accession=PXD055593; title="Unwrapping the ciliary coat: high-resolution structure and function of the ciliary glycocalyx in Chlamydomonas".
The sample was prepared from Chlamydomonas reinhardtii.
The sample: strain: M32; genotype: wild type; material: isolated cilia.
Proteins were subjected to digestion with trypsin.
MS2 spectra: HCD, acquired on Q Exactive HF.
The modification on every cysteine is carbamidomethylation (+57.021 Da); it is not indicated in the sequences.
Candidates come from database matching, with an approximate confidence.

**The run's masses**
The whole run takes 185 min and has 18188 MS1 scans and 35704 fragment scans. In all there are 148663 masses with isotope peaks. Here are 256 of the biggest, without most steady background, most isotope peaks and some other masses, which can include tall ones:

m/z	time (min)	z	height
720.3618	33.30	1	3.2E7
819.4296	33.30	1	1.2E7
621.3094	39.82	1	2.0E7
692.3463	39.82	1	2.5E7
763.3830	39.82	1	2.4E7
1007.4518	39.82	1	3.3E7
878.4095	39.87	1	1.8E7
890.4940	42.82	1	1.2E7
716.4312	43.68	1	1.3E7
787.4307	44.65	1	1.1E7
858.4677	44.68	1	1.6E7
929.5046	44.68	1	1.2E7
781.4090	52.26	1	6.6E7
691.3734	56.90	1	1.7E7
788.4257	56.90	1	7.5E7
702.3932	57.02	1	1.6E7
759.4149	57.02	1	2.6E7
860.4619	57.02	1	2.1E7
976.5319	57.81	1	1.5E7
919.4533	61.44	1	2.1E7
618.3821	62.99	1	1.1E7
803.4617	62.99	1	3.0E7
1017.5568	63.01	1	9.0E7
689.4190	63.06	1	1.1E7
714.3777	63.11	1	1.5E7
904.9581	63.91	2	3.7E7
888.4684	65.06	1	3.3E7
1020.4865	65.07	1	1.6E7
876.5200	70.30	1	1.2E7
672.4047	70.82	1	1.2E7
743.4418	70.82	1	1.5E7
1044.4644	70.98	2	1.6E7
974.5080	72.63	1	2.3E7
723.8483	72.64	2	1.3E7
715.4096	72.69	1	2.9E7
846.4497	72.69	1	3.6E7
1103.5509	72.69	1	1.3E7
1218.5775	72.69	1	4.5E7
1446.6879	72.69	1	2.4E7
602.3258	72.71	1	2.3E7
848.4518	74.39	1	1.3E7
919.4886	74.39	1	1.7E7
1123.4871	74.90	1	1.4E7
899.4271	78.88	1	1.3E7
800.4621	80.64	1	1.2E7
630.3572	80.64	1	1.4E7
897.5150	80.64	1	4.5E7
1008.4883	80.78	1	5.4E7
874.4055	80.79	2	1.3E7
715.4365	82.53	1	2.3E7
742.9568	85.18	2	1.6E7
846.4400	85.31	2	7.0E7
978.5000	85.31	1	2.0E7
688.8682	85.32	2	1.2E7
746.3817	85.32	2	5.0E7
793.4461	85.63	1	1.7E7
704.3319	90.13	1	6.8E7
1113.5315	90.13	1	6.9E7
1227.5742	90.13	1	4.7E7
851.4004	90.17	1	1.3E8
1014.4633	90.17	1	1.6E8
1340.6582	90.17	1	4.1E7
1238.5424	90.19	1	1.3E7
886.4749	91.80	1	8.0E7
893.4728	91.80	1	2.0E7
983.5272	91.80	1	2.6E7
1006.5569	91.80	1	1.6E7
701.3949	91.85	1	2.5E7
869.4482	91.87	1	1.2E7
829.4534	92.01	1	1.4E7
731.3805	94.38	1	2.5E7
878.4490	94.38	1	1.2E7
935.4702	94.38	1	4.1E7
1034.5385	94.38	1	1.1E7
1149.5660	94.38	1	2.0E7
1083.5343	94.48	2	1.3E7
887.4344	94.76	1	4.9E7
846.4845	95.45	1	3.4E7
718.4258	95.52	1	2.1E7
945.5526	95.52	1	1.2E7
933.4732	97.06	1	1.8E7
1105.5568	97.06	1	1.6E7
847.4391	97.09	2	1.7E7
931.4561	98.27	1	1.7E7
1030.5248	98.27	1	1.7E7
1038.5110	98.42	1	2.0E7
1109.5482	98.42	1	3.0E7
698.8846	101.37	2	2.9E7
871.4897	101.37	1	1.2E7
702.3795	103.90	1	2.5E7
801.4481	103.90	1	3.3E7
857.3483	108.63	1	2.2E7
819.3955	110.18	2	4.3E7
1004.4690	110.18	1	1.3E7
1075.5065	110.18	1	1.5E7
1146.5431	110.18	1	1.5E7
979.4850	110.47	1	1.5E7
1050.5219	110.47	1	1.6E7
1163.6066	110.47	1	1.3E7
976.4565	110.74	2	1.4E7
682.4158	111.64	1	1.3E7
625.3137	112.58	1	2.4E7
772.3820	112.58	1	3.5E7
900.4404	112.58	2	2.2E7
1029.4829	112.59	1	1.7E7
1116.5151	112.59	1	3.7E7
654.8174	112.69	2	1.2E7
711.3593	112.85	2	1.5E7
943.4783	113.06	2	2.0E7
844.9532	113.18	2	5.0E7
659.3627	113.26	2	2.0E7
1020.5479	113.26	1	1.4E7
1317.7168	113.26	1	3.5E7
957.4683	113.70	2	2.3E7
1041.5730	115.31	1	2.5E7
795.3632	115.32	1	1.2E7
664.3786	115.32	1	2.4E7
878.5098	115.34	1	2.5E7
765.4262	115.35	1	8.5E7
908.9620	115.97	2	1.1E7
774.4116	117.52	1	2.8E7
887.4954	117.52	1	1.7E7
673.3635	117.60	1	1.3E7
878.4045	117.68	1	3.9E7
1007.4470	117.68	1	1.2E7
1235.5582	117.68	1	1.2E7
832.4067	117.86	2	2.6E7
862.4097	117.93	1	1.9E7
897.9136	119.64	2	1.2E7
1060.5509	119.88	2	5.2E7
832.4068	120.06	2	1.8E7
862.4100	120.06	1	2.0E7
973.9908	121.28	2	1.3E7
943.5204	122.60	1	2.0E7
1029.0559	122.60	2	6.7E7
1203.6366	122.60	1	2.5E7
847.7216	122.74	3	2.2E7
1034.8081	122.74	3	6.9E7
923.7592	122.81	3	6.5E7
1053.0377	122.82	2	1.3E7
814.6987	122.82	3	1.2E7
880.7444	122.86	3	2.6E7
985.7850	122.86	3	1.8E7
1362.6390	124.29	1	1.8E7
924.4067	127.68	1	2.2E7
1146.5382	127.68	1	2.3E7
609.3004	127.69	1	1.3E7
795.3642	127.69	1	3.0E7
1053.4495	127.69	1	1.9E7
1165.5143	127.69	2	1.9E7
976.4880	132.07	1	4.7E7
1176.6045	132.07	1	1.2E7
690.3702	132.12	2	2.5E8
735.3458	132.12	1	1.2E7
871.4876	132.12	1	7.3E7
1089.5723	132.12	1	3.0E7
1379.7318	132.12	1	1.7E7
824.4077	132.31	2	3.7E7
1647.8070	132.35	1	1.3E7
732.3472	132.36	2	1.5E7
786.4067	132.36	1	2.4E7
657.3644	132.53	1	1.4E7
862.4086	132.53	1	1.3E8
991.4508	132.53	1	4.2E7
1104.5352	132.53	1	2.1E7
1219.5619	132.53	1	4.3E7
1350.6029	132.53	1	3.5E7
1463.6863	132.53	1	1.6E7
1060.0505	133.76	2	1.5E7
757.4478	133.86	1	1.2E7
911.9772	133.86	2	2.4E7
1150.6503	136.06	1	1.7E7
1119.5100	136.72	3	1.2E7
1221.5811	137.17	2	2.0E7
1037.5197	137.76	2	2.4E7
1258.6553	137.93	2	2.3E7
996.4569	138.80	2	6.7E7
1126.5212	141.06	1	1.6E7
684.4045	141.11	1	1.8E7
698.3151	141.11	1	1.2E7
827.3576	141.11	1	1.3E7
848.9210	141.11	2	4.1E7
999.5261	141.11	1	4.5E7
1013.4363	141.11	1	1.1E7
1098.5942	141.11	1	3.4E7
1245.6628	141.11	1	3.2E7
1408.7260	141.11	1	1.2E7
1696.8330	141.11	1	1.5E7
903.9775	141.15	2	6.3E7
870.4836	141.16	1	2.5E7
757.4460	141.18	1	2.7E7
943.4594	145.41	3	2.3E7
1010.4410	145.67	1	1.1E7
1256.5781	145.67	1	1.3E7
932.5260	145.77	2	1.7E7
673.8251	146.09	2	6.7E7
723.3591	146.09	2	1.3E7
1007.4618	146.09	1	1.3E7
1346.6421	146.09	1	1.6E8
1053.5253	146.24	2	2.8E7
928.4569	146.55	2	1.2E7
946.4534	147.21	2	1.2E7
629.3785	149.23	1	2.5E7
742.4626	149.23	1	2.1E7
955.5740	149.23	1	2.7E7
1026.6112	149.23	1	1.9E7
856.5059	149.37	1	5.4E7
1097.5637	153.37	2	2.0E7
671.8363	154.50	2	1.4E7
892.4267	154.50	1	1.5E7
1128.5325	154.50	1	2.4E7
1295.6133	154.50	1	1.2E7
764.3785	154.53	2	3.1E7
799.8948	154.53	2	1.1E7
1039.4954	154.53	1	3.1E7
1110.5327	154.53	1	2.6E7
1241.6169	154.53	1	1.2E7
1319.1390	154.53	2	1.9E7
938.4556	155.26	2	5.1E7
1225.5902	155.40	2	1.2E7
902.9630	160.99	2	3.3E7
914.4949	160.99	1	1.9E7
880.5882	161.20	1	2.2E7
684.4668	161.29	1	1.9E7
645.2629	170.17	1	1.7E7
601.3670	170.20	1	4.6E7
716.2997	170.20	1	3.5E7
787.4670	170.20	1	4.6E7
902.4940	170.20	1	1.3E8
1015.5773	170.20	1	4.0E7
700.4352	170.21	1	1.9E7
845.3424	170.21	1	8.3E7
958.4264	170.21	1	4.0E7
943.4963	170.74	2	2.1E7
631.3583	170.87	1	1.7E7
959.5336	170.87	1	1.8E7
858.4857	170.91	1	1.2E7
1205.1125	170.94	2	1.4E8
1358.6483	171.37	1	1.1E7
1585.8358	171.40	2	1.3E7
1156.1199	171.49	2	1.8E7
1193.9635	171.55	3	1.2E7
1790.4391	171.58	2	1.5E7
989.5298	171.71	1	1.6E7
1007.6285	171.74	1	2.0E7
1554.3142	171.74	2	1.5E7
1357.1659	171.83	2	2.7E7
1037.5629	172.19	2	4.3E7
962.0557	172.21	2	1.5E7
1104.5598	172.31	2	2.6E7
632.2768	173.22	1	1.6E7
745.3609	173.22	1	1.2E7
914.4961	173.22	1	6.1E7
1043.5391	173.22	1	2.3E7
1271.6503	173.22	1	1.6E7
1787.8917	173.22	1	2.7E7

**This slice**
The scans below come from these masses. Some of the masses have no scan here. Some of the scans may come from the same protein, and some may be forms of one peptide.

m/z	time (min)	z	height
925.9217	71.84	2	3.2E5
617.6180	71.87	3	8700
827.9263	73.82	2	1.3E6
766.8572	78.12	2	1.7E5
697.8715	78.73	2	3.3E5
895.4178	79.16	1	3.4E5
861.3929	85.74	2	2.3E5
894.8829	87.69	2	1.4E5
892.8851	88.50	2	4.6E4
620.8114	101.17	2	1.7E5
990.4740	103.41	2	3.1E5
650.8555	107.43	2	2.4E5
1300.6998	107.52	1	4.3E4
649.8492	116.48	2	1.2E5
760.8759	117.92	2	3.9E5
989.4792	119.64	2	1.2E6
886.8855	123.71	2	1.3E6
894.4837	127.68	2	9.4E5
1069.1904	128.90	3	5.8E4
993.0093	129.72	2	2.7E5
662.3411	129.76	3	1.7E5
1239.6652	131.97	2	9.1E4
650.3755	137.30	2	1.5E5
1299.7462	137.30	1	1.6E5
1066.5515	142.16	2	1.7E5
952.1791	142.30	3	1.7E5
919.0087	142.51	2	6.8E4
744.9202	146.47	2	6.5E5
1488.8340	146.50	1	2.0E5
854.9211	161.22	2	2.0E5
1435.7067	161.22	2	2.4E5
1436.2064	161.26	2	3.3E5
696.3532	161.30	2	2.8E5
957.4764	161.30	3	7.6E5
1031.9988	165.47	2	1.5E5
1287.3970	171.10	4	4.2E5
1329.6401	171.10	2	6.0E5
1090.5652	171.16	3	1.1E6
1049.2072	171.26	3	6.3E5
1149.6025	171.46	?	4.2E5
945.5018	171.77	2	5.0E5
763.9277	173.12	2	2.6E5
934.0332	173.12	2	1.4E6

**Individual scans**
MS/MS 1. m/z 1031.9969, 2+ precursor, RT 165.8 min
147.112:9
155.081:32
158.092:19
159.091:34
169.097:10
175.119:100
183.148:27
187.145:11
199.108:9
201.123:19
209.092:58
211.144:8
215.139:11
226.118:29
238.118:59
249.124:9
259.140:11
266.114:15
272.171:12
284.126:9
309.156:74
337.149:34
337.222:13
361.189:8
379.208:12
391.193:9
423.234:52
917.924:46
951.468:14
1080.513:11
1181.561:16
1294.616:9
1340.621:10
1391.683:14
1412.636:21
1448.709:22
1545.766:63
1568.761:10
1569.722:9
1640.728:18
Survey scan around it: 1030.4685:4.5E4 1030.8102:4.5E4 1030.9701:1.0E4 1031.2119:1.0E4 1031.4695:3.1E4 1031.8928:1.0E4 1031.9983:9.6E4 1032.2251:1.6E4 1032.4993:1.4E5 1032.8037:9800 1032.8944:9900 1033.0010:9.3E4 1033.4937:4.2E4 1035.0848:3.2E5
Proposed peptide: EPGAYPGPLTELNFWSER - 0.99
Protein: Dynein beta chain, flagellar outer arm (ODA4, Q39565)
Ion assignments:
175.119: y(1)
391.193: y(3)
951.468: y(7)
1080.513: y(8)
1181.561: y(9)
1391.683: y(11)
1448.709: y(12)
1545.766: y(13)
284.126: b(3)
158.092: y(1)-NH3
209.092: b(2)-H2O
266.114: b(3)-H2O
337.149: b(4)-H2O
199.108: a(2)
155.081: internal-PG
183.148: internal-PL-CO
187.145: internal-LT-CO
211.144: internal-PL
215.139: internal-LT
226.118: internal-PGA
159.091: immonium W

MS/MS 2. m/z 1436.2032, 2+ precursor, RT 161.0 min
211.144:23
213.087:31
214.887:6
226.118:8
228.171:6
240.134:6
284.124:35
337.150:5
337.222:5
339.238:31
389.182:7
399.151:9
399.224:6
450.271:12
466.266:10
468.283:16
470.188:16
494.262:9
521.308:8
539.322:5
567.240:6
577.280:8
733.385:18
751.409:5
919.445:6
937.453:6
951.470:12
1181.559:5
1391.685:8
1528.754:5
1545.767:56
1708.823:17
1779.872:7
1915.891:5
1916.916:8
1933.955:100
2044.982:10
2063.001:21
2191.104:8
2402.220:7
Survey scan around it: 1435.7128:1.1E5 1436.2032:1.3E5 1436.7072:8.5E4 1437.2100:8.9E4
Proposed peptide: ADPDAPLKEPGAYPGPLTELNFWSER picked at isotope +1 - 0.99
Protein: Dynein beta chain, flagellar outer arm (ODA4, Q39565)
Ion assignments:
577.280: y(4)
951.470: y(7)
1181.559: y(9)
1391.685: y(11)
1545.767: y(13)
1708.823: y(14)
1779.872: y(15)
1933.955: y(17)
2063.001: y(18)
2191.104: y(19)
284.124: b(3)
399.151: b(4)
470.188: b(5)
567.240: b(6)
937.453: b(9)
1528.754: y(13)-NH3
1916.916: y(17)-NH3
2044.982: y(18)-H2O
919.445: b(9)-H2O
211.144: internal-PL
213.087: internal-DP
226.118: internal-PGA
339.238: internal-PLK
389.182: internal-PGAY
466.266: internal-PGPLT
468.283: internal-PLKE
494.262: internal-PDAPL

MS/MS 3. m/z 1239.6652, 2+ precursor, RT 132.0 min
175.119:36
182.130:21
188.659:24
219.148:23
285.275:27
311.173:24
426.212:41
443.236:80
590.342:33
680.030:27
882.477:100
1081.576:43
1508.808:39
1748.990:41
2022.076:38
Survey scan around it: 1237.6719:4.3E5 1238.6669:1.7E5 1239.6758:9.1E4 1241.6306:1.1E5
Proposed peptide: KAQQGTDGLAEALLAQPLTQPGNR picked at isotope +1 - 0.90
Protein: Outer dynein arm protein 1 (ODA1, A8JF70)
Ion assignments:
175.119: y(1)
443.236: y(4)
882.477: y(8)
1081.576: y(10)
1748.990: y(17)
2022.076: y(20)
426.212: y(4)-NH3
182.130: b(2)-H2O
311.173: b(3)-NH3

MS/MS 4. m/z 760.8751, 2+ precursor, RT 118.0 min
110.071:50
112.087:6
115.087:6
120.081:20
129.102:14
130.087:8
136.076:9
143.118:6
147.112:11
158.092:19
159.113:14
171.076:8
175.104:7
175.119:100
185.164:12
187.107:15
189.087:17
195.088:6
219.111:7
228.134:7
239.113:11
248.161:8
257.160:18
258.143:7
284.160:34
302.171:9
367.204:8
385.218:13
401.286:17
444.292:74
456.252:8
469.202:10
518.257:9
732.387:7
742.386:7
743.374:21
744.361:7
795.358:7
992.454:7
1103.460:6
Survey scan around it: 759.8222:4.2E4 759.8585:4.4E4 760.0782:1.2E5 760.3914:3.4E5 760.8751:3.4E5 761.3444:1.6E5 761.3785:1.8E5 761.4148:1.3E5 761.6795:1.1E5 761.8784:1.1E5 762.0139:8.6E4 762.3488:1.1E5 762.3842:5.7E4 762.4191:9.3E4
Proposed peptide: TSLVQFMEEAHTK - 0.99
Protein: Dynein beta chain, flagellar outer arm (ODA4, Q39565)
Ion assignments:
147.112: y(1)
248.161: y(2)
385.218: y(3)
456.252: y(4)
992.454: y(8)
189.087: b(2)
302.171: b(3)
129.102: y(1)-H2O
130.087: y(1)-NH3
367.204: y(3)-H2O
171.076: b(2)-H2O
284.160: b(3)-H2O
110.071: immonium H
120.081: immonium F

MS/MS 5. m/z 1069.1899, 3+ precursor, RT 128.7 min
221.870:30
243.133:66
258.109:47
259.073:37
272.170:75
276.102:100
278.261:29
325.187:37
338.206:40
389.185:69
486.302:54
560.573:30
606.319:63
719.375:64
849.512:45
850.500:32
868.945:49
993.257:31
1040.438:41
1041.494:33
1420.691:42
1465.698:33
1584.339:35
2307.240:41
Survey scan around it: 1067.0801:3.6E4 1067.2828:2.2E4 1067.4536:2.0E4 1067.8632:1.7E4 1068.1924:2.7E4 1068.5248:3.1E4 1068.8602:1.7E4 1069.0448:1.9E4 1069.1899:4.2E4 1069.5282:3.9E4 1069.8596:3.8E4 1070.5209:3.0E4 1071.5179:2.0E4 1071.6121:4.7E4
Proposed peptide: IEPPSTTQEEEVEGLEPEPVEEDRPLTR - 0.60
Protein: Outer dynein arm protein 1 (ODA1, A8JF70), if the peptide is right
Ion assignments:
486.302: y(4)
606.319: y(10)++
719.375: y(12)++
868.945: y(15)++
243.133: b(2)
1465.698: b(26)++
1420.691: y(12)-NH3

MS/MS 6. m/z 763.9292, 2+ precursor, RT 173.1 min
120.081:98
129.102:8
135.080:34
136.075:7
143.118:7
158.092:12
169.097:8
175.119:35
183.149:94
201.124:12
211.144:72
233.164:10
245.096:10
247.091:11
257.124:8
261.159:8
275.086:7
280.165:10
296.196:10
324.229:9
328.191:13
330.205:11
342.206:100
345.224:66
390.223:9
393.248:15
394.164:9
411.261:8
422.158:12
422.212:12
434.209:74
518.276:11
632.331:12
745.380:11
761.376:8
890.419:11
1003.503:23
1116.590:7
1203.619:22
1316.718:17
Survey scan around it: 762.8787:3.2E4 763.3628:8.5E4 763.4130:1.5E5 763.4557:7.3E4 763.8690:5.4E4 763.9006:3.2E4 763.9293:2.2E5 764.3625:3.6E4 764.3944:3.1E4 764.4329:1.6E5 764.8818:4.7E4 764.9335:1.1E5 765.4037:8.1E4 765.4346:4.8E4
Proposed peptide: PLLSLIEETADGIR - 0.99
Protein: Dynein beta chain, flagellar outer arm (ODA4, Q39565)
Ion assignments:
175.119: y(1)
345.224: y(3)
632.331: y(6)
761.376: y(7)
890.419: y(8)
1003.503: y(9)
1116.590: y(10)
1203.619: y(11)
211.144: b(2)
324.229: b(3)
411.261: b(4)
158.092: y(1)-NH3
393.248: b(4)-H2O
183.149: a(2)
201.124: internal-LS

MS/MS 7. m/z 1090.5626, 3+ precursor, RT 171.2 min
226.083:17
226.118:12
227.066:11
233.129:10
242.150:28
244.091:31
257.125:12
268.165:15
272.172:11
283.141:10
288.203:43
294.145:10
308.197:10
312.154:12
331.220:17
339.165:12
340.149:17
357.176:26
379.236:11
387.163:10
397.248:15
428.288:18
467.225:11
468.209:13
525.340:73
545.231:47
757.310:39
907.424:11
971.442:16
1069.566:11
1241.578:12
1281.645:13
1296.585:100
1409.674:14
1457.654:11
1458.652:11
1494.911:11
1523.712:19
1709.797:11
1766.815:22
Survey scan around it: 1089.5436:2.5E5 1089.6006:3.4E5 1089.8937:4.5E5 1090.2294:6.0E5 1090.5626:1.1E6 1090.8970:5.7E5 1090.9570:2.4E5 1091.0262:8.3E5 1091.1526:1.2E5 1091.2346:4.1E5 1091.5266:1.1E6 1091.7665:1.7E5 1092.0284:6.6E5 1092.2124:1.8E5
Proposed peptide: QDLQATLQQFITDNGVTLPDGTRDDPPLAK picked at isotope +2 - 0.45 or QDLQATLQQFITDN(deam)GVTLPDGTRDDPPLAK picked at isotope +1 - 0.15
Either deamidation, or the instrument picked a heavier isotope.
Protein: Dynein beta chain, flagellar outer arm (ODA4, Q39565), if the peptide is right
Ion assignments for the first candidate:
428.288: y(4)
525.340: y(5)
1069.566: y(10)
1281.645: y(12)
244.091: b(2)
357.176: b(3)
226.083: b(2)-H2O
227.066: b(2)-NH3
339.165: b(3)-H2O
340.149: b(3)-NH3
467.225: b(4)-H2O
468.209: b(4)-NH3
308.197: internal-PPL
379.236: internal-PPLA
387.163: internal-RDD

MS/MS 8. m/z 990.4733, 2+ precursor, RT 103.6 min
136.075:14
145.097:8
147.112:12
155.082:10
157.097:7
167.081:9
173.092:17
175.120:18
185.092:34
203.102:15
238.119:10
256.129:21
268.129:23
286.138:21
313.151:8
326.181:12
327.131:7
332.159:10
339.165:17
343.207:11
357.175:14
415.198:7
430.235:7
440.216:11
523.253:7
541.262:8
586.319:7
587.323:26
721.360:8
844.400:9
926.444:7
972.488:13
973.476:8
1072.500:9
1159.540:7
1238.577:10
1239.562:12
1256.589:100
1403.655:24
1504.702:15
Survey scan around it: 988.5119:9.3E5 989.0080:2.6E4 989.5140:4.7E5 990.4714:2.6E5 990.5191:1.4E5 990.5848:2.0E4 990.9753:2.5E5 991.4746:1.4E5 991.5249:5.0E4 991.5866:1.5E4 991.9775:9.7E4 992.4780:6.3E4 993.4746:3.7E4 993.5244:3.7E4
Proposed peptide: TTTATTFPSTSYGFSSPAR - 0.99
Protein: Uncharacterized protein (CHLRE_17g712900v5, A8JDF0)
Ion assignments:
175.120: y(1)
343.207: y(3)
430.235: y(4)
721.360: y(7)
1072.500: y(10)
1159.540: y(11)
1256.589: y(12)
1403.655: y(13)
1504.702: y(14)
203.102: b(2)
326.181: y(3)-NH3
1238.577: y(12)-H2O
1239.562: y(12)-NH3
185.092: b(2)-H2O
286.138: b(3)-H2O
357.175: b(4)-H2O
145.097: internal-TA-CO
155.082: internal-TA-H2O
173.092: internal-TA
238.119: internal-SPA-H2O
256.129: internal-SPA
332.159: internal-FPS
136.075: immonium Y

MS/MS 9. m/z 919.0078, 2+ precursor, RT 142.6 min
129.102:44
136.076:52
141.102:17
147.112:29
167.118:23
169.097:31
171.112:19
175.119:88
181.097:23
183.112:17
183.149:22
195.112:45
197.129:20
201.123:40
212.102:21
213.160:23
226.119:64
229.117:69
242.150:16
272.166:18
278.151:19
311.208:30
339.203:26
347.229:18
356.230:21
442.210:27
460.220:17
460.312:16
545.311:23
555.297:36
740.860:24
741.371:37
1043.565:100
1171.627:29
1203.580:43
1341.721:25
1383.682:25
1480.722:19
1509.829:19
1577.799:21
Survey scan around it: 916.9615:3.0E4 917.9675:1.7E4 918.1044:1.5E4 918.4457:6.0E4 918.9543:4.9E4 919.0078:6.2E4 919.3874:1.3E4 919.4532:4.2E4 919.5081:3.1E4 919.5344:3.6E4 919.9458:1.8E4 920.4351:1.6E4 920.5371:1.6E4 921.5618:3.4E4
Proposed peptide: VEVPAGLQPAMGGITAGLR - 0.90
Protein: Ysc84 actin-binding domain-containing protein (CHLRE_12g541600v5, A8IYW5)
Ion assignments:
175.119: y(1)
1043.565: y(11)
1171.627: y(12)
1341.721: y(14)
1509.829: y(16)
229.117: b(2)
201.123: a(2)
226.119: internal-PAG
242.150: internal-AGL
339.203: internal-LQP

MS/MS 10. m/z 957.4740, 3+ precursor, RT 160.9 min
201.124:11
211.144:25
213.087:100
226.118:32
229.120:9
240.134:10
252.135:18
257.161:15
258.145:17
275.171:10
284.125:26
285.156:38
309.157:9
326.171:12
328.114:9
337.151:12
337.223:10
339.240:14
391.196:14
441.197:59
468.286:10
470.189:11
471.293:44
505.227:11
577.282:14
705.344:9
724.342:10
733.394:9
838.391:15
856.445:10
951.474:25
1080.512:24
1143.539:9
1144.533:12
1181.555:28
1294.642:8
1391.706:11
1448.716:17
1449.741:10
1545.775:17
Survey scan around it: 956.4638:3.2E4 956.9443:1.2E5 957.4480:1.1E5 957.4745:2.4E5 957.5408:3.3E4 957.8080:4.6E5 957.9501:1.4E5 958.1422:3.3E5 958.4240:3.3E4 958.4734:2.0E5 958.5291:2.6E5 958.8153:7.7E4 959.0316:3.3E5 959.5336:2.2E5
Against scan 1, this peptide measures about 807.42 Da heavier. Shared peaks include scan 1's y(3), y(7), y(8), y(9), y(11), y(12) and y(13).
Proposed peptide: ADPDAPLKEPGAYPGPLTELNFWSER - 0.99
Protein: Dynein beta chain, flagellar outer arm (ODA4, Q39565)
Ion assignments:
391.196: y(3)
577.282: y(4)
724.342: y(5)
838.391: y(6)
951.474: y(7)
1080.512: y(8)
1181.555: y(9)
1294.642: y(10)
1391.706: y(11)
1448.716: y(12)
1545.775: y(13)
284.125: b(3)
470.189: b(5)
226.118: internal-PGA
252.135: internal-PGP
328.114: internal-DPD
339.240: internal-PLK
468.286: internal-PLKE

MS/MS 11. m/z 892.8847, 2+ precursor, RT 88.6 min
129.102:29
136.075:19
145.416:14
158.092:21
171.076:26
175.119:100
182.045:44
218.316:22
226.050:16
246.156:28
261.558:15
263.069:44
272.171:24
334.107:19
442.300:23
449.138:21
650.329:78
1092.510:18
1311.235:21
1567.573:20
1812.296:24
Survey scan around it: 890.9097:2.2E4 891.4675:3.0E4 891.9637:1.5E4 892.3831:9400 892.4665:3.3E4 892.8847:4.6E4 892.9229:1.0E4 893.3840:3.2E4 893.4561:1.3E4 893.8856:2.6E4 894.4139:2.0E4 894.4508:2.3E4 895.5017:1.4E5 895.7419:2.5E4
Proposed peptide: DM(ox)ADMIQQAN(deam)GAFEAR - 0.75
Protein: Outer dynein arm protein 1 (ODA1, A8JF70), if the peptide is right
Ion assignments:
175.119: y(1)
246.156: y(2)
650.329: y(6)
1092.510: y(10)
263.069: b(2)
334.107: b(3)
449.138: b(4)
158.092: y(1)-NH3

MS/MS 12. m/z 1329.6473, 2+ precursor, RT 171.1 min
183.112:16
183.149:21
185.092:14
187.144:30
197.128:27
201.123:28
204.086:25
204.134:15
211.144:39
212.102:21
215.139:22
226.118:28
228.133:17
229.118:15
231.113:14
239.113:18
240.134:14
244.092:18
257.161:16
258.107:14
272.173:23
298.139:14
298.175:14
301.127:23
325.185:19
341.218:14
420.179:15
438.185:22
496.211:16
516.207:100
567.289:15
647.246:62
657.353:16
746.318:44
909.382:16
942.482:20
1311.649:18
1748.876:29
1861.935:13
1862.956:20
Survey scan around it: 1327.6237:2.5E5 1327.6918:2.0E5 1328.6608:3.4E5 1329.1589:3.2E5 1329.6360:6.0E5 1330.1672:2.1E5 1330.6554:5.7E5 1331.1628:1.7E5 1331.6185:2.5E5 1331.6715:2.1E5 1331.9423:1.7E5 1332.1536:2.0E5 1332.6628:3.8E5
Proposed peptide: YHHTAADIGGSITEALELAAMSTAAR picked at isotope +1 - 0.55
Protein: Flagellar associated protein (CHLRE_12g518050v5, A0A2K3D3W4), if the peptide is right
Ion assignments:
1748.876: y(18)
1861.935: y(19)
301.127: b(2)
438.185: b(3)
420.179: b(3)-H2O

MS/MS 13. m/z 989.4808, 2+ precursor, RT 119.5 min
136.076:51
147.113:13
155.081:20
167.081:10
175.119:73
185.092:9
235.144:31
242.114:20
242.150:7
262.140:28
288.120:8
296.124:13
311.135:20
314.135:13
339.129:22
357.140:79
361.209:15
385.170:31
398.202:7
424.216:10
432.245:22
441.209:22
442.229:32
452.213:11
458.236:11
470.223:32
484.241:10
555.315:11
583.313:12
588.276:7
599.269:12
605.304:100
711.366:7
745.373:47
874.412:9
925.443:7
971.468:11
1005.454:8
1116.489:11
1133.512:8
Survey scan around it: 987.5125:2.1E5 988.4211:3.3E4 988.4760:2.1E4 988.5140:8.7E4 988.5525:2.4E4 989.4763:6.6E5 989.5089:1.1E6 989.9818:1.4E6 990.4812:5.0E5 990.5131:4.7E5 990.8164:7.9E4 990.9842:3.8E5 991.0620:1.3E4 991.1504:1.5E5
Proposed peptide: YVPGSDLIQMEPSEAVDK - 0.90
Protein: Dynein beta chain, flagellar outer arm (ODA4, Q39565)
Ion assignments:
147.113: y(1)
262.140: y(2)
361.209: y(3)
432.245: y(4)
745.373: y(7)
874.412: y(8)
1005.454: y(9)
1133.512: y(10)
1116.489: y(10)-NH3
235.144: a(2)
242.114: internal-PGS
288.120: internal-SEA
296.124: internal-EPS-H2O
314.135: internal-EPS
357.140: internal-PGSD
385.170: internal-PSEA
470.223: internal-PGSDL
484.241: internal-PSEAV
599.269: internal-PSEAVD
136.076: immonium Y

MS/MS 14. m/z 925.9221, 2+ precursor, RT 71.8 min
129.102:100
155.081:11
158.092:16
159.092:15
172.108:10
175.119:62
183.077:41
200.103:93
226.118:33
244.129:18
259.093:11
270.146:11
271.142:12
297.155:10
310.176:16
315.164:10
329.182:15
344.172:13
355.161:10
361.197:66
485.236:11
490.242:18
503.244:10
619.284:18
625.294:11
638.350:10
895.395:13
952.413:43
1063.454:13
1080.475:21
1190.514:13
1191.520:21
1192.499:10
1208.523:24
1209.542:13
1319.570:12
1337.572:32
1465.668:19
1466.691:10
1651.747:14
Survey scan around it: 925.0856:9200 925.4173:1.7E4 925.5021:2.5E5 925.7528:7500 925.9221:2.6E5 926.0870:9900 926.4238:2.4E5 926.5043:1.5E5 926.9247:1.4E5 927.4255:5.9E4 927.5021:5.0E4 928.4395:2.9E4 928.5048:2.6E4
Proposed peptide: AQADKEQQGFEEEWR - 0.99
Protein: Outer dynein arm protein 1 (ODA1, A8JF70)
Ion assignments:
175.119: y(1)
361.197: y(2)
490.242: y(3)
619.284: y(4)
895.395: y(6)
952.413: y(7)
1080.475: y(8)
1208.523: y(9)
1337.572: y(10)
1465.668: y(11)
1651.747: y(13)
200.103: b(2)
271.142: b(3)
158.092: y(1)-NH3
344.172: y(2)-NH3
1063.454: y(8)-NH3
1190.514: y(9)-H2O
1319.570: y(10)-H2O
183.077: b(2)-NH3
625.294: b(6)-H2O
172.108: a(2)
244.129: internal-DK
259.093: internal-EE
315.164: internal-ADK
159.092: immonium W

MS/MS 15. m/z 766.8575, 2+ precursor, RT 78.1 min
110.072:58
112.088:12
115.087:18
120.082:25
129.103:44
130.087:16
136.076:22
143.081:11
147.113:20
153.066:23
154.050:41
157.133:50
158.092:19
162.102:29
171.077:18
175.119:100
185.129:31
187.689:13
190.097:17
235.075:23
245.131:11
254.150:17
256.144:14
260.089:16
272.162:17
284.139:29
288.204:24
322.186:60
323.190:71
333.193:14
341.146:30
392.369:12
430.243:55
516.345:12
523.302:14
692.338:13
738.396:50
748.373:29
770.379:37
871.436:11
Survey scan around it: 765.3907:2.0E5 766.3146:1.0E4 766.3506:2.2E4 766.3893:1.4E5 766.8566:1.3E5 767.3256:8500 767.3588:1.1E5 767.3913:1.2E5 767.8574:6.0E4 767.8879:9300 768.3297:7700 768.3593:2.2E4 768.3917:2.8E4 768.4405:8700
Proposed peptide: ALSM(ox)QDTPENPWK - 0.99
Protein: Dynein beta chain, flagellar outer arm (ODA4, Q39565)
Ion assignments:
147.113: y(1)
333.193: y(2)
430.243: y(3)
770.379: y(6)
871.436: y(7)
185.129: b(2)
272.162: b(3)
129.103: y(1)-H2O
130.087: y(1)-NH3
254.150: b(3)-H2O
157.133: a(2)
341.146: internal-PEN

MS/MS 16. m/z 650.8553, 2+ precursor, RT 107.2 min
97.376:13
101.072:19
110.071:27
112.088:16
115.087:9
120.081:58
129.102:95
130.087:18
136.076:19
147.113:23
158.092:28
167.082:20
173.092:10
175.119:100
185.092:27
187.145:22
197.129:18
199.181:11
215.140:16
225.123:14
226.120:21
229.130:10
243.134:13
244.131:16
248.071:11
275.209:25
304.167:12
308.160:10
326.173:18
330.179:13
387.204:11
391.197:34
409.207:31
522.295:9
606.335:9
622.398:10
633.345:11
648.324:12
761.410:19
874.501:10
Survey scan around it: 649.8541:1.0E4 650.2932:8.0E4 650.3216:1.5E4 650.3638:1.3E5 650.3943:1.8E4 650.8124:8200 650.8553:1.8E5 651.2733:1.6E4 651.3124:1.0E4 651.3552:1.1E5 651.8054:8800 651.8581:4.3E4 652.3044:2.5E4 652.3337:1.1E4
Proposed peptide: (pyro)-QLTTIIEEDKK - 0.99
Protein: Outer dynein arm protein 1 (ODA1, A8JF70)
Ion assignments:
147.113: y(1)
275.209: y(2)
648.324: y(5)
761.410: y(6)
874.501: y(7)
225.123: b(2)
326.173: b(3)
129.102: y(1)-H2O
130.087: y(1)-NH3
308.160: b(3)-H2O
409.207: b(4)-H2O
522.295: b(5)-H2O
197.129: a(2)
101.072: immonium Q

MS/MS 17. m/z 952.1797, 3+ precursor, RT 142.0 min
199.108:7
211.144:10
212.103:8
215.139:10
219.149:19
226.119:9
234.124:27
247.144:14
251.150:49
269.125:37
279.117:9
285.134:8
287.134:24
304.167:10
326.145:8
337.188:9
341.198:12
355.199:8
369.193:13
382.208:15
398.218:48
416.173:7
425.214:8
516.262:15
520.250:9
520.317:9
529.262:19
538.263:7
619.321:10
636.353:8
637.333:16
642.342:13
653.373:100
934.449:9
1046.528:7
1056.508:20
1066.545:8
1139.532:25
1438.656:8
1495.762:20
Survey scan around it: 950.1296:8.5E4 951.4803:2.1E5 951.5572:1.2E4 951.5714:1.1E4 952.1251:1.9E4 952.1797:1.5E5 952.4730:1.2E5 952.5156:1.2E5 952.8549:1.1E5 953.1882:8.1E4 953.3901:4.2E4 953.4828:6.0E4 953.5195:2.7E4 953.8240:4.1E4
Proposed peptide: GQTLLPLPPQNTVPTLQPEQSMHSLK - 0.60
Protein: Dynein beta chain, flagellar outer arm (ODA4, Q39565), if the peptide is right
Ion assignments:
1056.508: y(9)
1495.762: y(13)
1066.545: y(19)++
287.134: b(3)
520.250: y(9)-NH3++
269.125: b(3)-H2O
382.208: b(4)-H2O

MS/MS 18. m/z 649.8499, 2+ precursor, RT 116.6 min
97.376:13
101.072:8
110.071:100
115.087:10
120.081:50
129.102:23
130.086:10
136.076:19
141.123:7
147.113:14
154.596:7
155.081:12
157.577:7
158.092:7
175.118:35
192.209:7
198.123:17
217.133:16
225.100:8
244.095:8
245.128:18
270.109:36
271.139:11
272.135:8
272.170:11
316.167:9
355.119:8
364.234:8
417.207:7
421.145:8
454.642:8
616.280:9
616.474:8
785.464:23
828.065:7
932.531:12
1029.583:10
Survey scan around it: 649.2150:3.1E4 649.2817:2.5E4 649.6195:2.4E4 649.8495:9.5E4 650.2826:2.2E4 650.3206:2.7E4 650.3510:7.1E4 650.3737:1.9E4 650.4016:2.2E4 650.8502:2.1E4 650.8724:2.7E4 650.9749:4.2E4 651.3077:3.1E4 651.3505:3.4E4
Proposed peptide: PGDPFAQALINR - 0.90
Protein: Outer dynein arm protein 1 (ODA1, A8JF70)
Ion assignments:
175.118: y(1)
785.464: y(7)
932.531: y(8)
1029.583: y(9)
155.081: b(2)
270.109: b(3)
158.092: y(1)-NH3
272.135: y(2)-NH3
271.139: internal-AQA
316.167: internal-PFA
101.072: immonium Q
120.081: immonium F

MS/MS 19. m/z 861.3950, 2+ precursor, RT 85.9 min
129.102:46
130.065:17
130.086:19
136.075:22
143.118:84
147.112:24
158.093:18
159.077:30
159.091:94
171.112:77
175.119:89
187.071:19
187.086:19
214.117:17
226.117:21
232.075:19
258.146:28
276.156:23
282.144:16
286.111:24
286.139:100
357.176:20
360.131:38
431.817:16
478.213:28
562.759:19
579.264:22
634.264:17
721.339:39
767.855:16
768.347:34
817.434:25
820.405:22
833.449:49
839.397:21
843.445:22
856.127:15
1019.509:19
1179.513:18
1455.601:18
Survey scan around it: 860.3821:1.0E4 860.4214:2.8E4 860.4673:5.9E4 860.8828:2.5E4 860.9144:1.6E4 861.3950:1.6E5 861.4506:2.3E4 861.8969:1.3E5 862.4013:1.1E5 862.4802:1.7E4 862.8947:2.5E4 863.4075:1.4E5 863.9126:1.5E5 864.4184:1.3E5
Proposed peptide: AVDAWCAQVAATSDEK - 0.99
Protein: Dynein beta chain, flagellar outer arm (ODA4, Q39565)
Ion assignments:
147.112: y(1)
276.156: y(2)
478.213: y(4)
579.264: y(5)
721.339: y(7)
820.405: y(8)
1019.509: y(10)
1179.513: y(11)
171.112: b(2)
286.139: b(3)
357.176: b(4)
129.102: y(1)-H2O
130.086: y(1)-NH3
143.118: a(2)
258.146: a(3)
159.077: internal-DA-CO
187.071: internal-DA
232.075: internal-CA
360.131: internal-CAQ
159.091: immonium W

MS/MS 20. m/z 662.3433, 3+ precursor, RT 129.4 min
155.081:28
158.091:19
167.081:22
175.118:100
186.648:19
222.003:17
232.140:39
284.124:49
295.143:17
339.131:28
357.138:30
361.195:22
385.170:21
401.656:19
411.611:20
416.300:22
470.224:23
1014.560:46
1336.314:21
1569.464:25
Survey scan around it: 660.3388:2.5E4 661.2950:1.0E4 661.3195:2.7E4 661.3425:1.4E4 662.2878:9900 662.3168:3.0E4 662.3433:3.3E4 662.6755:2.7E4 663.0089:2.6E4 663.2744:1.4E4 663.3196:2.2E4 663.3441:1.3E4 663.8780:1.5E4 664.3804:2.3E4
Proposed peptide: PGSDLIQMEPSEAVDKLR - 0.90
Protein: Dynein beta chain, flagellar outer arm (ODA4, Q39565)
Ion assignments:
175.118: y(1)
416.300: y(3)
1014.560: y(9)
155.081: b(2)
357.138: b(4)
470.224: b(5)
158.091: y(1)-NH3
339.131: b(4)-H2O
385.170: internal-PSEA

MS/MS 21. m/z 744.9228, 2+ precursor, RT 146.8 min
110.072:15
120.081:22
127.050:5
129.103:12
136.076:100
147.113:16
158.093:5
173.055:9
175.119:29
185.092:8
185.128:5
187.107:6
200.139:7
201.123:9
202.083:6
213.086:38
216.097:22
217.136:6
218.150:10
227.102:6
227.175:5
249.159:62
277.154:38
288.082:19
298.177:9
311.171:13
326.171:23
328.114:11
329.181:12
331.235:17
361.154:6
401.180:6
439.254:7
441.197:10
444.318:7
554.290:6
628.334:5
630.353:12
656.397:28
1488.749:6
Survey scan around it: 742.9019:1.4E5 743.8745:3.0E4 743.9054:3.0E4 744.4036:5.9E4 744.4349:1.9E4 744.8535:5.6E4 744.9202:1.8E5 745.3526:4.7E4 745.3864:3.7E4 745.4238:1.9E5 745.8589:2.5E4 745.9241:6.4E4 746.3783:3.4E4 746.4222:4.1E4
Proposed peptide: YLLSQIDPDILAK - 0.99
Protein: Dynein beta chain, flagellar outer arm (ODA4, Q39565)
Ion assignments:
147.113: y(1)
218.150: y(2)
331.235: y(3)
444.318: y(4)
656.397: y(6)
277.154: b(2)
129.103: y(1)-H2O
200.139: y(2)-H2O
201.123: y(2)-NH3
249.159: a(2)
185.092: internal-DP-CO
185.128: internal-LA
213.086: internal-DP
216.097: internal-SQ
227.175: internal-LL
311.171: internal-LSQ-H2O
326.171: internal-IDP
328.114: internal-DPD
329.181: internal-LSQ
439.254: internal-PDIL
441.197: internal-IDPD
136.076: immonium Y

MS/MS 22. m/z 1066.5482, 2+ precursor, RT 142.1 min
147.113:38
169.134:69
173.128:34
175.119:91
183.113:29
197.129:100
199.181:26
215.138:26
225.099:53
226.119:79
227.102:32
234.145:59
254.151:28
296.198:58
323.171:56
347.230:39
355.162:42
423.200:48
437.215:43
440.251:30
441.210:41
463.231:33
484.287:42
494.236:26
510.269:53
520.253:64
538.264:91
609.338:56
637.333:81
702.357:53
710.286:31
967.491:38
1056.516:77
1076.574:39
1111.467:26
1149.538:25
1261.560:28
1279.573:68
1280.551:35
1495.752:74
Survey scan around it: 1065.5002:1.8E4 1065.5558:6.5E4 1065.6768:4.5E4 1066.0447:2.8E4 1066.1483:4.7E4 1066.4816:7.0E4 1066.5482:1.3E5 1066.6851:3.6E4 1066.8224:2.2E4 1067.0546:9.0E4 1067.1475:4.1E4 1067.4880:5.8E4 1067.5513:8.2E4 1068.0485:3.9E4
Proposed peptide: PPQNTVPTLQPEQSMHSLK - 0.99
Protein: Dynein beta chain, flagellar outer arm (ODA4, Q39565)
Ion assignments:
147.113: y(1)
347.230: y(3)
484.287: y(4)
702.357: y(6)
1056.516: y(9)
1495.752: y(13)
323.171: b(3)
437.215: b(4)
538.264: b(5)
637.333: b(6)
1076.574: b(10)
520.253: b(5)-H2O
510.269: a(5)
609.338: a(6)
355.162: internal-QPE
440.251: internal-PTLQ
441.210: internal-PQNT

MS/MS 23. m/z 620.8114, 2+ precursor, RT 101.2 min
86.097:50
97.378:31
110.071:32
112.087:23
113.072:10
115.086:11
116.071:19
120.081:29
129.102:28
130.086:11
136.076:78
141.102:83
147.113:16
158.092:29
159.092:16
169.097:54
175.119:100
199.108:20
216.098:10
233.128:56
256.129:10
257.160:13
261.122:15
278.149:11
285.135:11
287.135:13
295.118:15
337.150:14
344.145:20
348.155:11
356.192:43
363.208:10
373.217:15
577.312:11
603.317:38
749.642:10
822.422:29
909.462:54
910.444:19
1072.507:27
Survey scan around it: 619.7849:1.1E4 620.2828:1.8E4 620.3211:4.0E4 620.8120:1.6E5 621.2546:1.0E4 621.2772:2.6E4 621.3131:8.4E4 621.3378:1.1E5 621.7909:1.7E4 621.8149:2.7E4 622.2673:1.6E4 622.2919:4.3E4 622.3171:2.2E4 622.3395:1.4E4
Proposed peptide: APYSGAAYWVR - 0.75
Protein: Dynein beta chain, flagellar outer arm (ODA4, Q39565), if the peptide is right
Ion assignments:
175.119: y(1)
822.422: y(7)
909.462: y(8)
1072.507: y(9)
169.097: b(2)
158.092: y(1)-NH3
257.160: y(2)-NH3
141.102: a(2)
216.098: internal-SGA
233.128: internal-PY-CO
261.122: internal-PY
287.135: internal-SGAA
348.155: internal-PYS
112.087: immonium R-NH3
136.076: immonium Y
159.092: immonium W

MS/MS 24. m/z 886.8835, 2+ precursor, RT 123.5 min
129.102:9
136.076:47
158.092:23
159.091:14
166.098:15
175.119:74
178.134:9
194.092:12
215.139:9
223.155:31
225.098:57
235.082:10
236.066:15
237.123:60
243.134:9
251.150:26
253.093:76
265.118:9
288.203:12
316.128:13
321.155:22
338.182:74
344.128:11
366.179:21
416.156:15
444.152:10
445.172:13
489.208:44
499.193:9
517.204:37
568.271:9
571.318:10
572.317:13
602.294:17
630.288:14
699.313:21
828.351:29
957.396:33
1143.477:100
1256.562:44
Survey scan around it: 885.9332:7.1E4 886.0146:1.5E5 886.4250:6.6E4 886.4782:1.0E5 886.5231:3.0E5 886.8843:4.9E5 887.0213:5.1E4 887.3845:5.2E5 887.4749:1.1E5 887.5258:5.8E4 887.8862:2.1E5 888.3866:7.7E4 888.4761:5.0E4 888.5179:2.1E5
Proposed peptide: TYDHLWEEMTEYR - 0.99
Protein: Dynein beta chain, flagellar outer arm (ODA4, Q39565)
Ion assignments:
175.119: y(1)
338.182: y(2)
568.271: y(4)
699.313: y(5)
828.351: y(6)
957.396: y(7)
1143.477: y(8)
1256.562: y(9)
265.118: b(2)
517.204: b(4)
630.288: b(5)
158.092: y(1)-NH3
321.155: y(2)-NH3
499.193: b(4)-H2O
237.123: a(2)
489.208: a(4)
602.294: a(5)
223.155: internal-HL-CO
225.098: internal-DH-CO
251.150: internal-HL
253.093: internal-DH
316.128: internal-WE
366.179: internal-DHL
416.156: internal-YDH
445.172: internal-WEE
136.076: immonium Y
159.091: immonium W

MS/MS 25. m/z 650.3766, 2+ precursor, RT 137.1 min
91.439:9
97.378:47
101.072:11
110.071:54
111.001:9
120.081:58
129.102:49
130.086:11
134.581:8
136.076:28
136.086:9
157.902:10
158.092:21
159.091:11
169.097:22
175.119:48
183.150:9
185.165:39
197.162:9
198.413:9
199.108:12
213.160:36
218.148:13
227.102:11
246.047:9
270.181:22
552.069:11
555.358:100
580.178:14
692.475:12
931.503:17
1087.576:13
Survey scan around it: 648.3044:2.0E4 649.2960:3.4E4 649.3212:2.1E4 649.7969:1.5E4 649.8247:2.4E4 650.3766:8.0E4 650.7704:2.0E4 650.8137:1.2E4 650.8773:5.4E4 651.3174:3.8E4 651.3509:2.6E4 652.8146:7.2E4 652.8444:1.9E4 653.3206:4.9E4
Proposed peptide: VLGVNFDPALVR - 0.90
Protein: Dynein beta chain, flagellar outer arm (ODA4, Q39565)
Ion assignments:
175.119: y(1)
555.358: y(5)
931.503: y(8)
1087.576: y(10)
213.160: b(2)
270.181: b(3)
158.092: y(1)-NH3
185.165: a(2)
169.097: internal-PA
120.081: immonium F

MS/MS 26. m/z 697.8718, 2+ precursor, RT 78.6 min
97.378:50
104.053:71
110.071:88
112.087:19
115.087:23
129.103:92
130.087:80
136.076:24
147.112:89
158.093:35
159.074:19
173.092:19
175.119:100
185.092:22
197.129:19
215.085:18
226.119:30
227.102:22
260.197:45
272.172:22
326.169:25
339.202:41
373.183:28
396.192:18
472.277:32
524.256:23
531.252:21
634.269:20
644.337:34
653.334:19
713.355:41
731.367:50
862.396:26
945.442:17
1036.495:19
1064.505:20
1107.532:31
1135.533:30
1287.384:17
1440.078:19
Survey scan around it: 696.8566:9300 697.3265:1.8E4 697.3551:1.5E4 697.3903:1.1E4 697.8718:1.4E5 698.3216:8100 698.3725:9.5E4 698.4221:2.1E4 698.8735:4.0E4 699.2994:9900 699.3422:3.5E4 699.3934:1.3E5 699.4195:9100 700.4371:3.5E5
Proposed peptide: RTDSALSMTTALK - 0.99
Protein: Outer dynein arm protein 1 (ODA1, A8JF70)
Ion assignments:
147.112: y(1)
260.197: y(2)
373.183: b(3)
531.252: b(5)
644.337: b(6)
731.367: b(7)
862.396: b(8)
1064.505: b(10)
1135.533: b(11)
129.103: y(1)-H2O
130.087: y(1)-NH3
713.355: b(7)-H2O
945.442: b(9)-H2O
104.053: immonium M
112.087: immonium R-NH3

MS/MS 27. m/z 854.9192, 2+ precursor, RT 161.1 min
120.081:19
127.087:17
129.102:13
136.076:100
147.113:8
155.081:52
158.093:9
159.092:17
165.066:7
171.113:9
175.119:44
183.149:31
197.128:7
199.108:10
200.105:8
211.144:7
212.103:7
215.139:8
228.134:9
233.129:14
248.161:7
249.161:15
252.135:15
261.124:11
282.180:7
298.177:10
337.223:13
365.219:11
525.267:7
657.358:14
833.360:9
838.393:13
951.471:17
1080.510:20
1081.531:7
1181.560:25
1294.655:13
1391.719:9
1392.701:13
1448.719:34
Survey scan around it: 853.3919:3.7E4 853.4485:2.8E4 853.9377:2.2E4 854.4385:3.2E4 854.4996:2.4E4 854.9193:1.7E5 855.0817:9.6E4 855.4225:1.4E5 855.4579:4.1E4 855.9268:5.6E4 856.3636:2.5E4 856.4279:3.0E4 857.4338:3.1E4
Compared with scan 1, the neutral mass is about 354.16 Da lighter. Recurring here: that scan's y(1), y(7), y(8), y(9) and y(12).
Proposed peptide: YPGPLTELNFWSER - 0.99
Protein: Dynein beta chain, flagellar outer arm (ODA4, Q39565)
Ion assignments:
175.119: y(1)
838.393: y(6)
951.471: y(7)
1080.510: y(8)
1181.560: y(9)
1294.655: y(10)
1391.719: y(11)
1448.719: y(12)
261.124: b(2)
158.093: y(1)-NH3
233.129: a(2)
127.087: internal-PG-CO
155.081: internal-PG
183.149: internal-PL-CO
197.128: internal-LT-H2O
211.144: internal-PL
215.139: internal-LT
228.134: internal-LN
252.135: internal-PGP
365.219: internal-PGPL
120.081: immonium F
136.076: immonium Y
159.092: immonium W

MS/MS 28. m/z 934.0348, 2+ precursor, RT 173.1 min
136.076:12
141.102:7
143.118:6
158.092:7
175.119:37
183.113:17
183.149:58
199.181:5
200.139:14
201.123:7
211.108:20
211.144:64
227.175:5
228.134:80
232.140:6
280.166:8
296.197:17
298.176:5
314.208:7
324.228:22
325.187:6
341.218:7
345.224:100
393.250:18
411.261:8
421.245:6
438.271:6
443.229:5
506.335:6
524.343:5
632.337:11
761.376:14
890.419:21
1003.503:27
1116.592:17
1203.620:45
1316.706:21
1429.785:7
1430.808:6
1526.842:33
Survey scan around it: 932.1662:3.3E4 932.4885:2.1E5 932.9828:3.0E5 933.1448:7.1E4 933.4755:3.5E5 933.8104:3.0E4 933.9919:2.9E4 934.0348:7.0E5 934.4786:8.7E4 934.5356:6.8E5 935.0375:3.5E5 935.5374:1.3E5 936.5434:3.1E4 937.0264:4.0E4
Compared with scan 6, the neutral mass is about 340.21 Da heavier. The two peak together, so the shorter may have broken off the longer in the ion source. Recurring here: scan 6's y(1), y(3), y(6), y(7), y(8), y(9), y(10) and y(11).
Proposed peptide: LNLPLLSLIEETADGIR - 0.99
Protein: Dynein beta chain, flagellar outer arm (ODA4, Q39565)
Ion assignments:
175.119: y(1)
345.224: y(3)
632.337: y(6)
761.376: y(7)
890.419: y(8)
1003.503: y(9)
1116.592: y(10)
1203.620: y(11)
1316.706: y(12)
1429.785: y(13)
1526.842: y(14)
228.134: b(2)
341.218: b(3)
438.271: b(4)
158.092: y(1)-NH3
443.229: y(4)-NH3
211.108: b(2)-NH3
421.245: b(4)-NH3
200.139: a(2)
183.113: internal-LS-H2O
183.149: internal-LP-CO
199.181: internal-LL-CO
201.123: internal-LS
211.144: internal-LP
227.175: internal-LL
296.197: internal-LLS-H2O
314.208: internal-LLS
324.228: internal-LPL
325.187: internal-NLP
411.261: internal-PLLS
524.343: internal-PLLSL

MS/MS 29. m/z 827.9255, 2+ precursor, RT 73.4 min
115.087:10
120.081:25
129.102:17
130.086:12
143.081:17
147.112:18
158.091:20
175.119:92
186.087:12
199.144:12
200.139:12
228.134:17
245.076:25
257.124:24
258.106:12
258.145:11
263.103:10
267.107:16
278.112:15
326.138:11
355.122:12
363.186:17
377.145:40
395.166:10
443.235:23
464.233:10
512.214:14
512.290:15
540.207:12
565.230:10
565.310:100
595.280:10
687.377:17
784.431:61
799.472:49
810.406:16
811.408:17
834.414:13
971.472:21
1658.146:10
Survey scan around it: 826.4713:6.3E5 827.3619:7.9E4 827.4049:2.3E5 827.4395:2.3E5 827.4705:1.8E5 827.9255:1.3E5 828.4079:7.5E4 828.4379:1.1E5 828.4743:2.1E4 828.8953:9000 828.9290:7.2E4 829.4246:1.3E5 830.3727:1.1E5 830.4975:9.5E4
Proposed peptide: AANLNSIHEQLTSEK - 0.99
Protein: Dynein beta chain, flagellar outer arm (ODA4, Q39565)
Ion assignments:
147.112: y(1)
363.186: y(3)
464.233: y(4)
834.414: y(7)
971.472: y(8)
143.081: b(2)
257.124: b(3)
129.102: y(1)-H2O
130.086: y(1)-NH3
258.145: y(2)-H2O
115.087: a(2)

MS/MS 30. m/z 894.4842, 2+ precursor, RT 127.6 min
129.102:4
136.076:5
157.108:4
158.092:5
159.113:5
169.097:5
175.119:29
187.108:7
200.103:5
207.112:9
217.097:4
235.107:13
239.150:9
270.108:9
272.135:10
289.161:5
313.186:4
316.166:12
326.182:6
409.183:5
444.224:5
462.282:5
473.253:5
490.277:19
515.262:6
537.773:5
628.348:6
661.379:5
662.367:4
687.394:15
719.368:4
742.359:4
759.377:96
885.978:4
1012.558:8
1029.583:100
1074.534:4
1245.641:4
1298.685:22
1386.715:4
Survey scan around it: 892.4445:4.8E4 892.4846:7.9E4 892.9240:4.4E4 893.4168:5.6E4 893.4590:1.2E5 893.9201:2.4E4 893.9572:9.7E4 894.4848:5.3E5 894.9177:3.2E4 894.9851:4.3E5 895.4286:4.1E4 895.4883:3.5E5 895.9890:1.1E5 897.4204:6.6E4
Compared with scan 18, the neutral mass is about 489.27 Da heavier. Recurring here: scan 18's y(1) and y(9). Moved by the same mass: that scan's b(3) to 759.377 (b(7) here).
Proposed peptide: FSVRPGDPFAQALINR - 0.90
Protein: Outer dynein arm protein 1 (ODA1, A8JF70)
Ion assignments:
175.119: y(1)
289.161: y(2)
1029.583: y(9)
1298.685: y(12)
235.107: b(2)
490.277: b(4)
759.377: b(7)
1074.534: b(10)
537.773: b(10)++
1386.715: b(13)
157.108: y(1)-H2O
158.092: y(1)-NH3
272.135: y(2)-NH3
1012.558: y(9)-NH3
217.097: b(2)-H2O
316.166: b(3)-H2O
473.253: b(4)-NH3
207.112: a(2)
462.282: a(4)
159.113: internal-SV-CO
169.097: internal-SV-H2O
187.108: internal-SV
200.103: internal-AQ
270.108: internal-PGD
313.186: internal-QAL
444.224: internal-PFAQ
515.262: internal-PFAQA
628.348: internal-PFAQAL

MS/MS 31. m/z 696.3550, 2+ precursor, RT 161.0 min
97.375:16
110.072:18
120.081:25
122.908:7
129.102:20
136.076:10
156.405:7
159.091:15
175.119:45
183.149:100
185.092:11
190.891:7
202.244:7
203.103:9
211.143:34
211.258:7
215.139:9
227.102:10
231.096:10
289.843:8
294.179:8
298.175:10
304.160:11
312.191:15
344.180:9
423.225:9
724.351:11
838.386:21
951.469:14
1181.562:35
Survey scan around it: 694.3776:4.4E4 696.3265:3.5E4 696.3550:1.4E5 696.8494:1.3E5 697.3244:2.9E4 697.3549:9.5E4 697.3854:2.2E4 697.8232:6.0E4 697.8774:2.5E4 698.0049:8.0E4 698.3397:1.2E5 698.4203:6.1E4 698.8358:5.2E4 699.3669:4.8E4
Relative to scan 27, the neutral mass is about 317.13 Da lighter. The peaks in common include that scan's y(1), y(6), y(7) and y(9).
Proposed peptide: PLTELNFWSER - 0.99
Protein: Dynein beta chain, flagellar outer arm (ODA4, Q39565)
Ion assignments:
175.119: y(1)
304.160: y(2)
724.351: y(5)
838.386: y(6)
951.469: y(7)
1181.562: y(9)
211.143: b(2)
312.191: b(3)
294.179: b(3)-H2O
423.225: b(4)-H2O
183.149: a(2)
203.103: internal-TE-CO
215.139: internal-LT
231.096: internal-TE
344.180: internal-LTE
120.081: immonium F
159.091: immonium W

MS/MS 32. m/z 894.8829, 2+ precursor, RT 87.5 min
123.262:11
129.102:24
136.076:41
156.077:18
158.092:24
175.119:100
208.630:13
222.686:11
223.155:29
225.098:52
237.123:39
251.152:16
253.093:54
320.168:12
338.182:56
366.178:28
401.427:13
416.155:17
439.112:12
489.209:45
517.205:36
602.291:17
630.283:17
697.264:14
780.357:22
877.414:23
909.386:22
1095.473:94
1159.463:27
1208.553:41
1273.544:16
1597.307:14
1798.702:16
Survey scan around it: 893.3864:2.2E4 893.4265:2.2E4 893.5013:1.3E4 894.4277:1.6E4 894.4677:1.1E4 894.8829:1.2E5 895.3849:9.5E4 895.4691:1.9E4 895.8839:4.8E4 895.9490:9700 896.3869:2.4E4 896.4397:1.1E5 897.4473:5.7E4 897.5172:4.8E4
Compared with scan 24, this peptide measures about 16.00 Da heavier. Shared peaks include that scan's b(4), b(5), y(1) and y(2). Shifted by that mass: that scan's y(8) to 1159.463.
Proposed peptide: TYDHLWEEM(ox)TEYR - 0.90
Protein: Dynein beta chain, flagellar outer arm (ODA4, Q39565)
Ion assignments:
175.119: y(1)
338.182: y(2)
1159.463: y(8)
517.205: b(4)
630.283: b(5)
158.092: y(1)-NH3
320.168: y(2)-H2O
1095.473: y(8)-CH4SO
1208.553: y(9)-CH4SO
237.123: a(2)
489.209: a(4)
602.291: a(5)
366.178: internal-DHL
416.155: internal-YDH
136.076: immonium Y

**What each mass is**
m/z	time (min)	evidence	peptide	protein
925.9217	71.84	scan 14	AQADKEQQGFEEEWR	ODA1
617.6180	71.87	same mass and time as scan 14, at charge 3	AQADKEQQGFEEEWR	ODA1
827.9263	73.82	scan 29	AANLNSIHEQLTSEK	ODA4
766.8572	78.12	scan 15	ALSM(ox)QDTPENPWK	ODA4
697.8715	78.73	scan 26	RTDSALSMTTALK	ODA1
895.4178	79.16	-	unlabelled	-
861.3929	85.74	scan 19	AVDAWCAQVAATSDEK	ODA4
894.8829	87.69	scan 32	TYDHLWEEM(ox)TEYR	ODA4
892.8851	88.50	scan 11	DM(ox)ADMIQQAN(deam)GAFEAR (uncertain)	ODA1, if the peptide is right
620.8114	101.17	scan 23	APYSGAAYWVR (uncertain)	ODA4, if the peptide is right
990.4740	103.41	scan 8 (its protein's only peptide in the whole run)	TTTATTFPSTSYGFSSPAR	Uncharacterized protein (A8JDF0) (rests on one peptide)
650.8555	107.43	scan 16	(pyro)-QLTTIIEEDKK	ODA1
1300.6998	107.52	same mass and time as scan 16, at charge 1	(pyro)-QLTTIIEEDKK	ODA1
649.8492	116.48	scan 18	PGDPFAQALINR	ODA1
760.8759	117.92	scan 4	TSLVQFMEEAHTK	ODA4
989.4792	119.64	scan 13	YVPGSDLIQMEPSEAVDK	ODA4
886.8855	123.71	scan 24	TYDHLWEEMTEYR	ODA4
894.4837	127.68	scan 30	FSVRPGDPFAQALINR	ODA1
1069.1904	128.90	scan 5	IEPPSTTQEEEVEGLEPEPVEEDRPLTR (uncertain)	ODA1, if the peptide is right
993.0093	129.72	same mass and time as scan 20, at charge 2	PGSDLIQMEPSEAVDKLR	ODA4
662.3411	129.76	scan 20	PGSDLIQMEPSEAVDKLR	ODA4
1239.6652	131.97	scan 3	KAQQGTDGLAEALLAQPLTQPGNR picked at isotope +1	ODA1
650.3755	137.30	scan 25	VLGVNFDPALVR	ODA4
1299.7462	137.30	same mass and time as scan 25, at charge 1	VLGVNFDPALVR	ODA4
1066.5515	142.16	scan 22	PPQNTVPTLQPEQSMHSLK	ODA4
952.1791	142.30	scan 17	GQTLLPLPPQNTVPTLQPEQSMHSLK (uncertain)	ODA4, if the peptide is right
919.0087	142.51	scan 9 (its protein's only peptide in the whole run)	VEVPAGLQPAMGGITAGLR	Ysc84 actin-binding domain-containing protein (A8IYW5) (rests on one peptide)
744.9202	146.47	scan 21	YLLSQIDPDILAK	ODA4
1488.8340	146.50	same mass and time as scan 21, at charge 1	YLLSQIDPDILAK	ODA4
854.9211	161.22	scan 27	YPGPLTELNFWSER	ODA4
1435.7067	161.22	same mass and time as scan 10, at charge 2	ADPDAPLKEPGAYPGPLTELNFWSER	ODA4
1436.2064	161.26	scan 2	ADPDAPLKEPGAYPGPLTELNFWSER picked at isotope +1	ODA4
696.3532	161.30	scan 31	PLTELNFWSER	ODA4
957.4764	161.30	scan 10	ADPDAPLKEPGAYPGPLTELNFWSER	ODA4
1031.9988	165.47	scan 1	EPGAYPGPLTELNFWSER	ODA4
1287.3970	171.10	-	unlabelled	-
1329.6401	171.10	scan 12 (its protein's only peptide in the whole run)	YHHTAADIGGSITEALELAAMSTAAR picked at isotope +1 (uncertain)	Flagellar associated protein (A0A2K3D3W4), if the peptide is right (rests on one peptide)
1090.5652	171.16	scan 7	QDLQATLQQFITDNGVTLPDGTRDDPPLAK picked at isotope +2 (only a guess)	ODA4, if the peptide is right
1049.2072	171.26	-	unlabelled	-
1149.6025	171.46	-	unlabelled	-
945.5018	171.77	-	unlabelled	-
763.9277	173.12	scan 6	PLLSLIEETADGIR	ODA4
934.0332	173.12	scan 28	LNLPLLSLIEETADGIR	ODA4

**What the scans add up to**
- Scans 1, 2, 4, 6, 10, 13, 15, 19, 20, 21, 22, 24, 25, 27, 28, 29, 31 and 32: 16 peptides of Dynein beta chain, flagellar outer arm (ODA4, Q39565). These scans cover residues 49-61, 175-193, 218-258, 362-381, 399-411, 623-635, 638-682 and 915-927 of its 4568 residues. Scans 7, 17 and 23 may belong here too.
- Scans 3, 14, 16, 18, 26 and 30: 6 peptides of Outer dynein arm protein 1 (ODA1, A8JF70). These scans cover residues 60-75, 214-239, 395-407 and 460-483 of its 552 residues. Scans 5 and 11 may belong here too.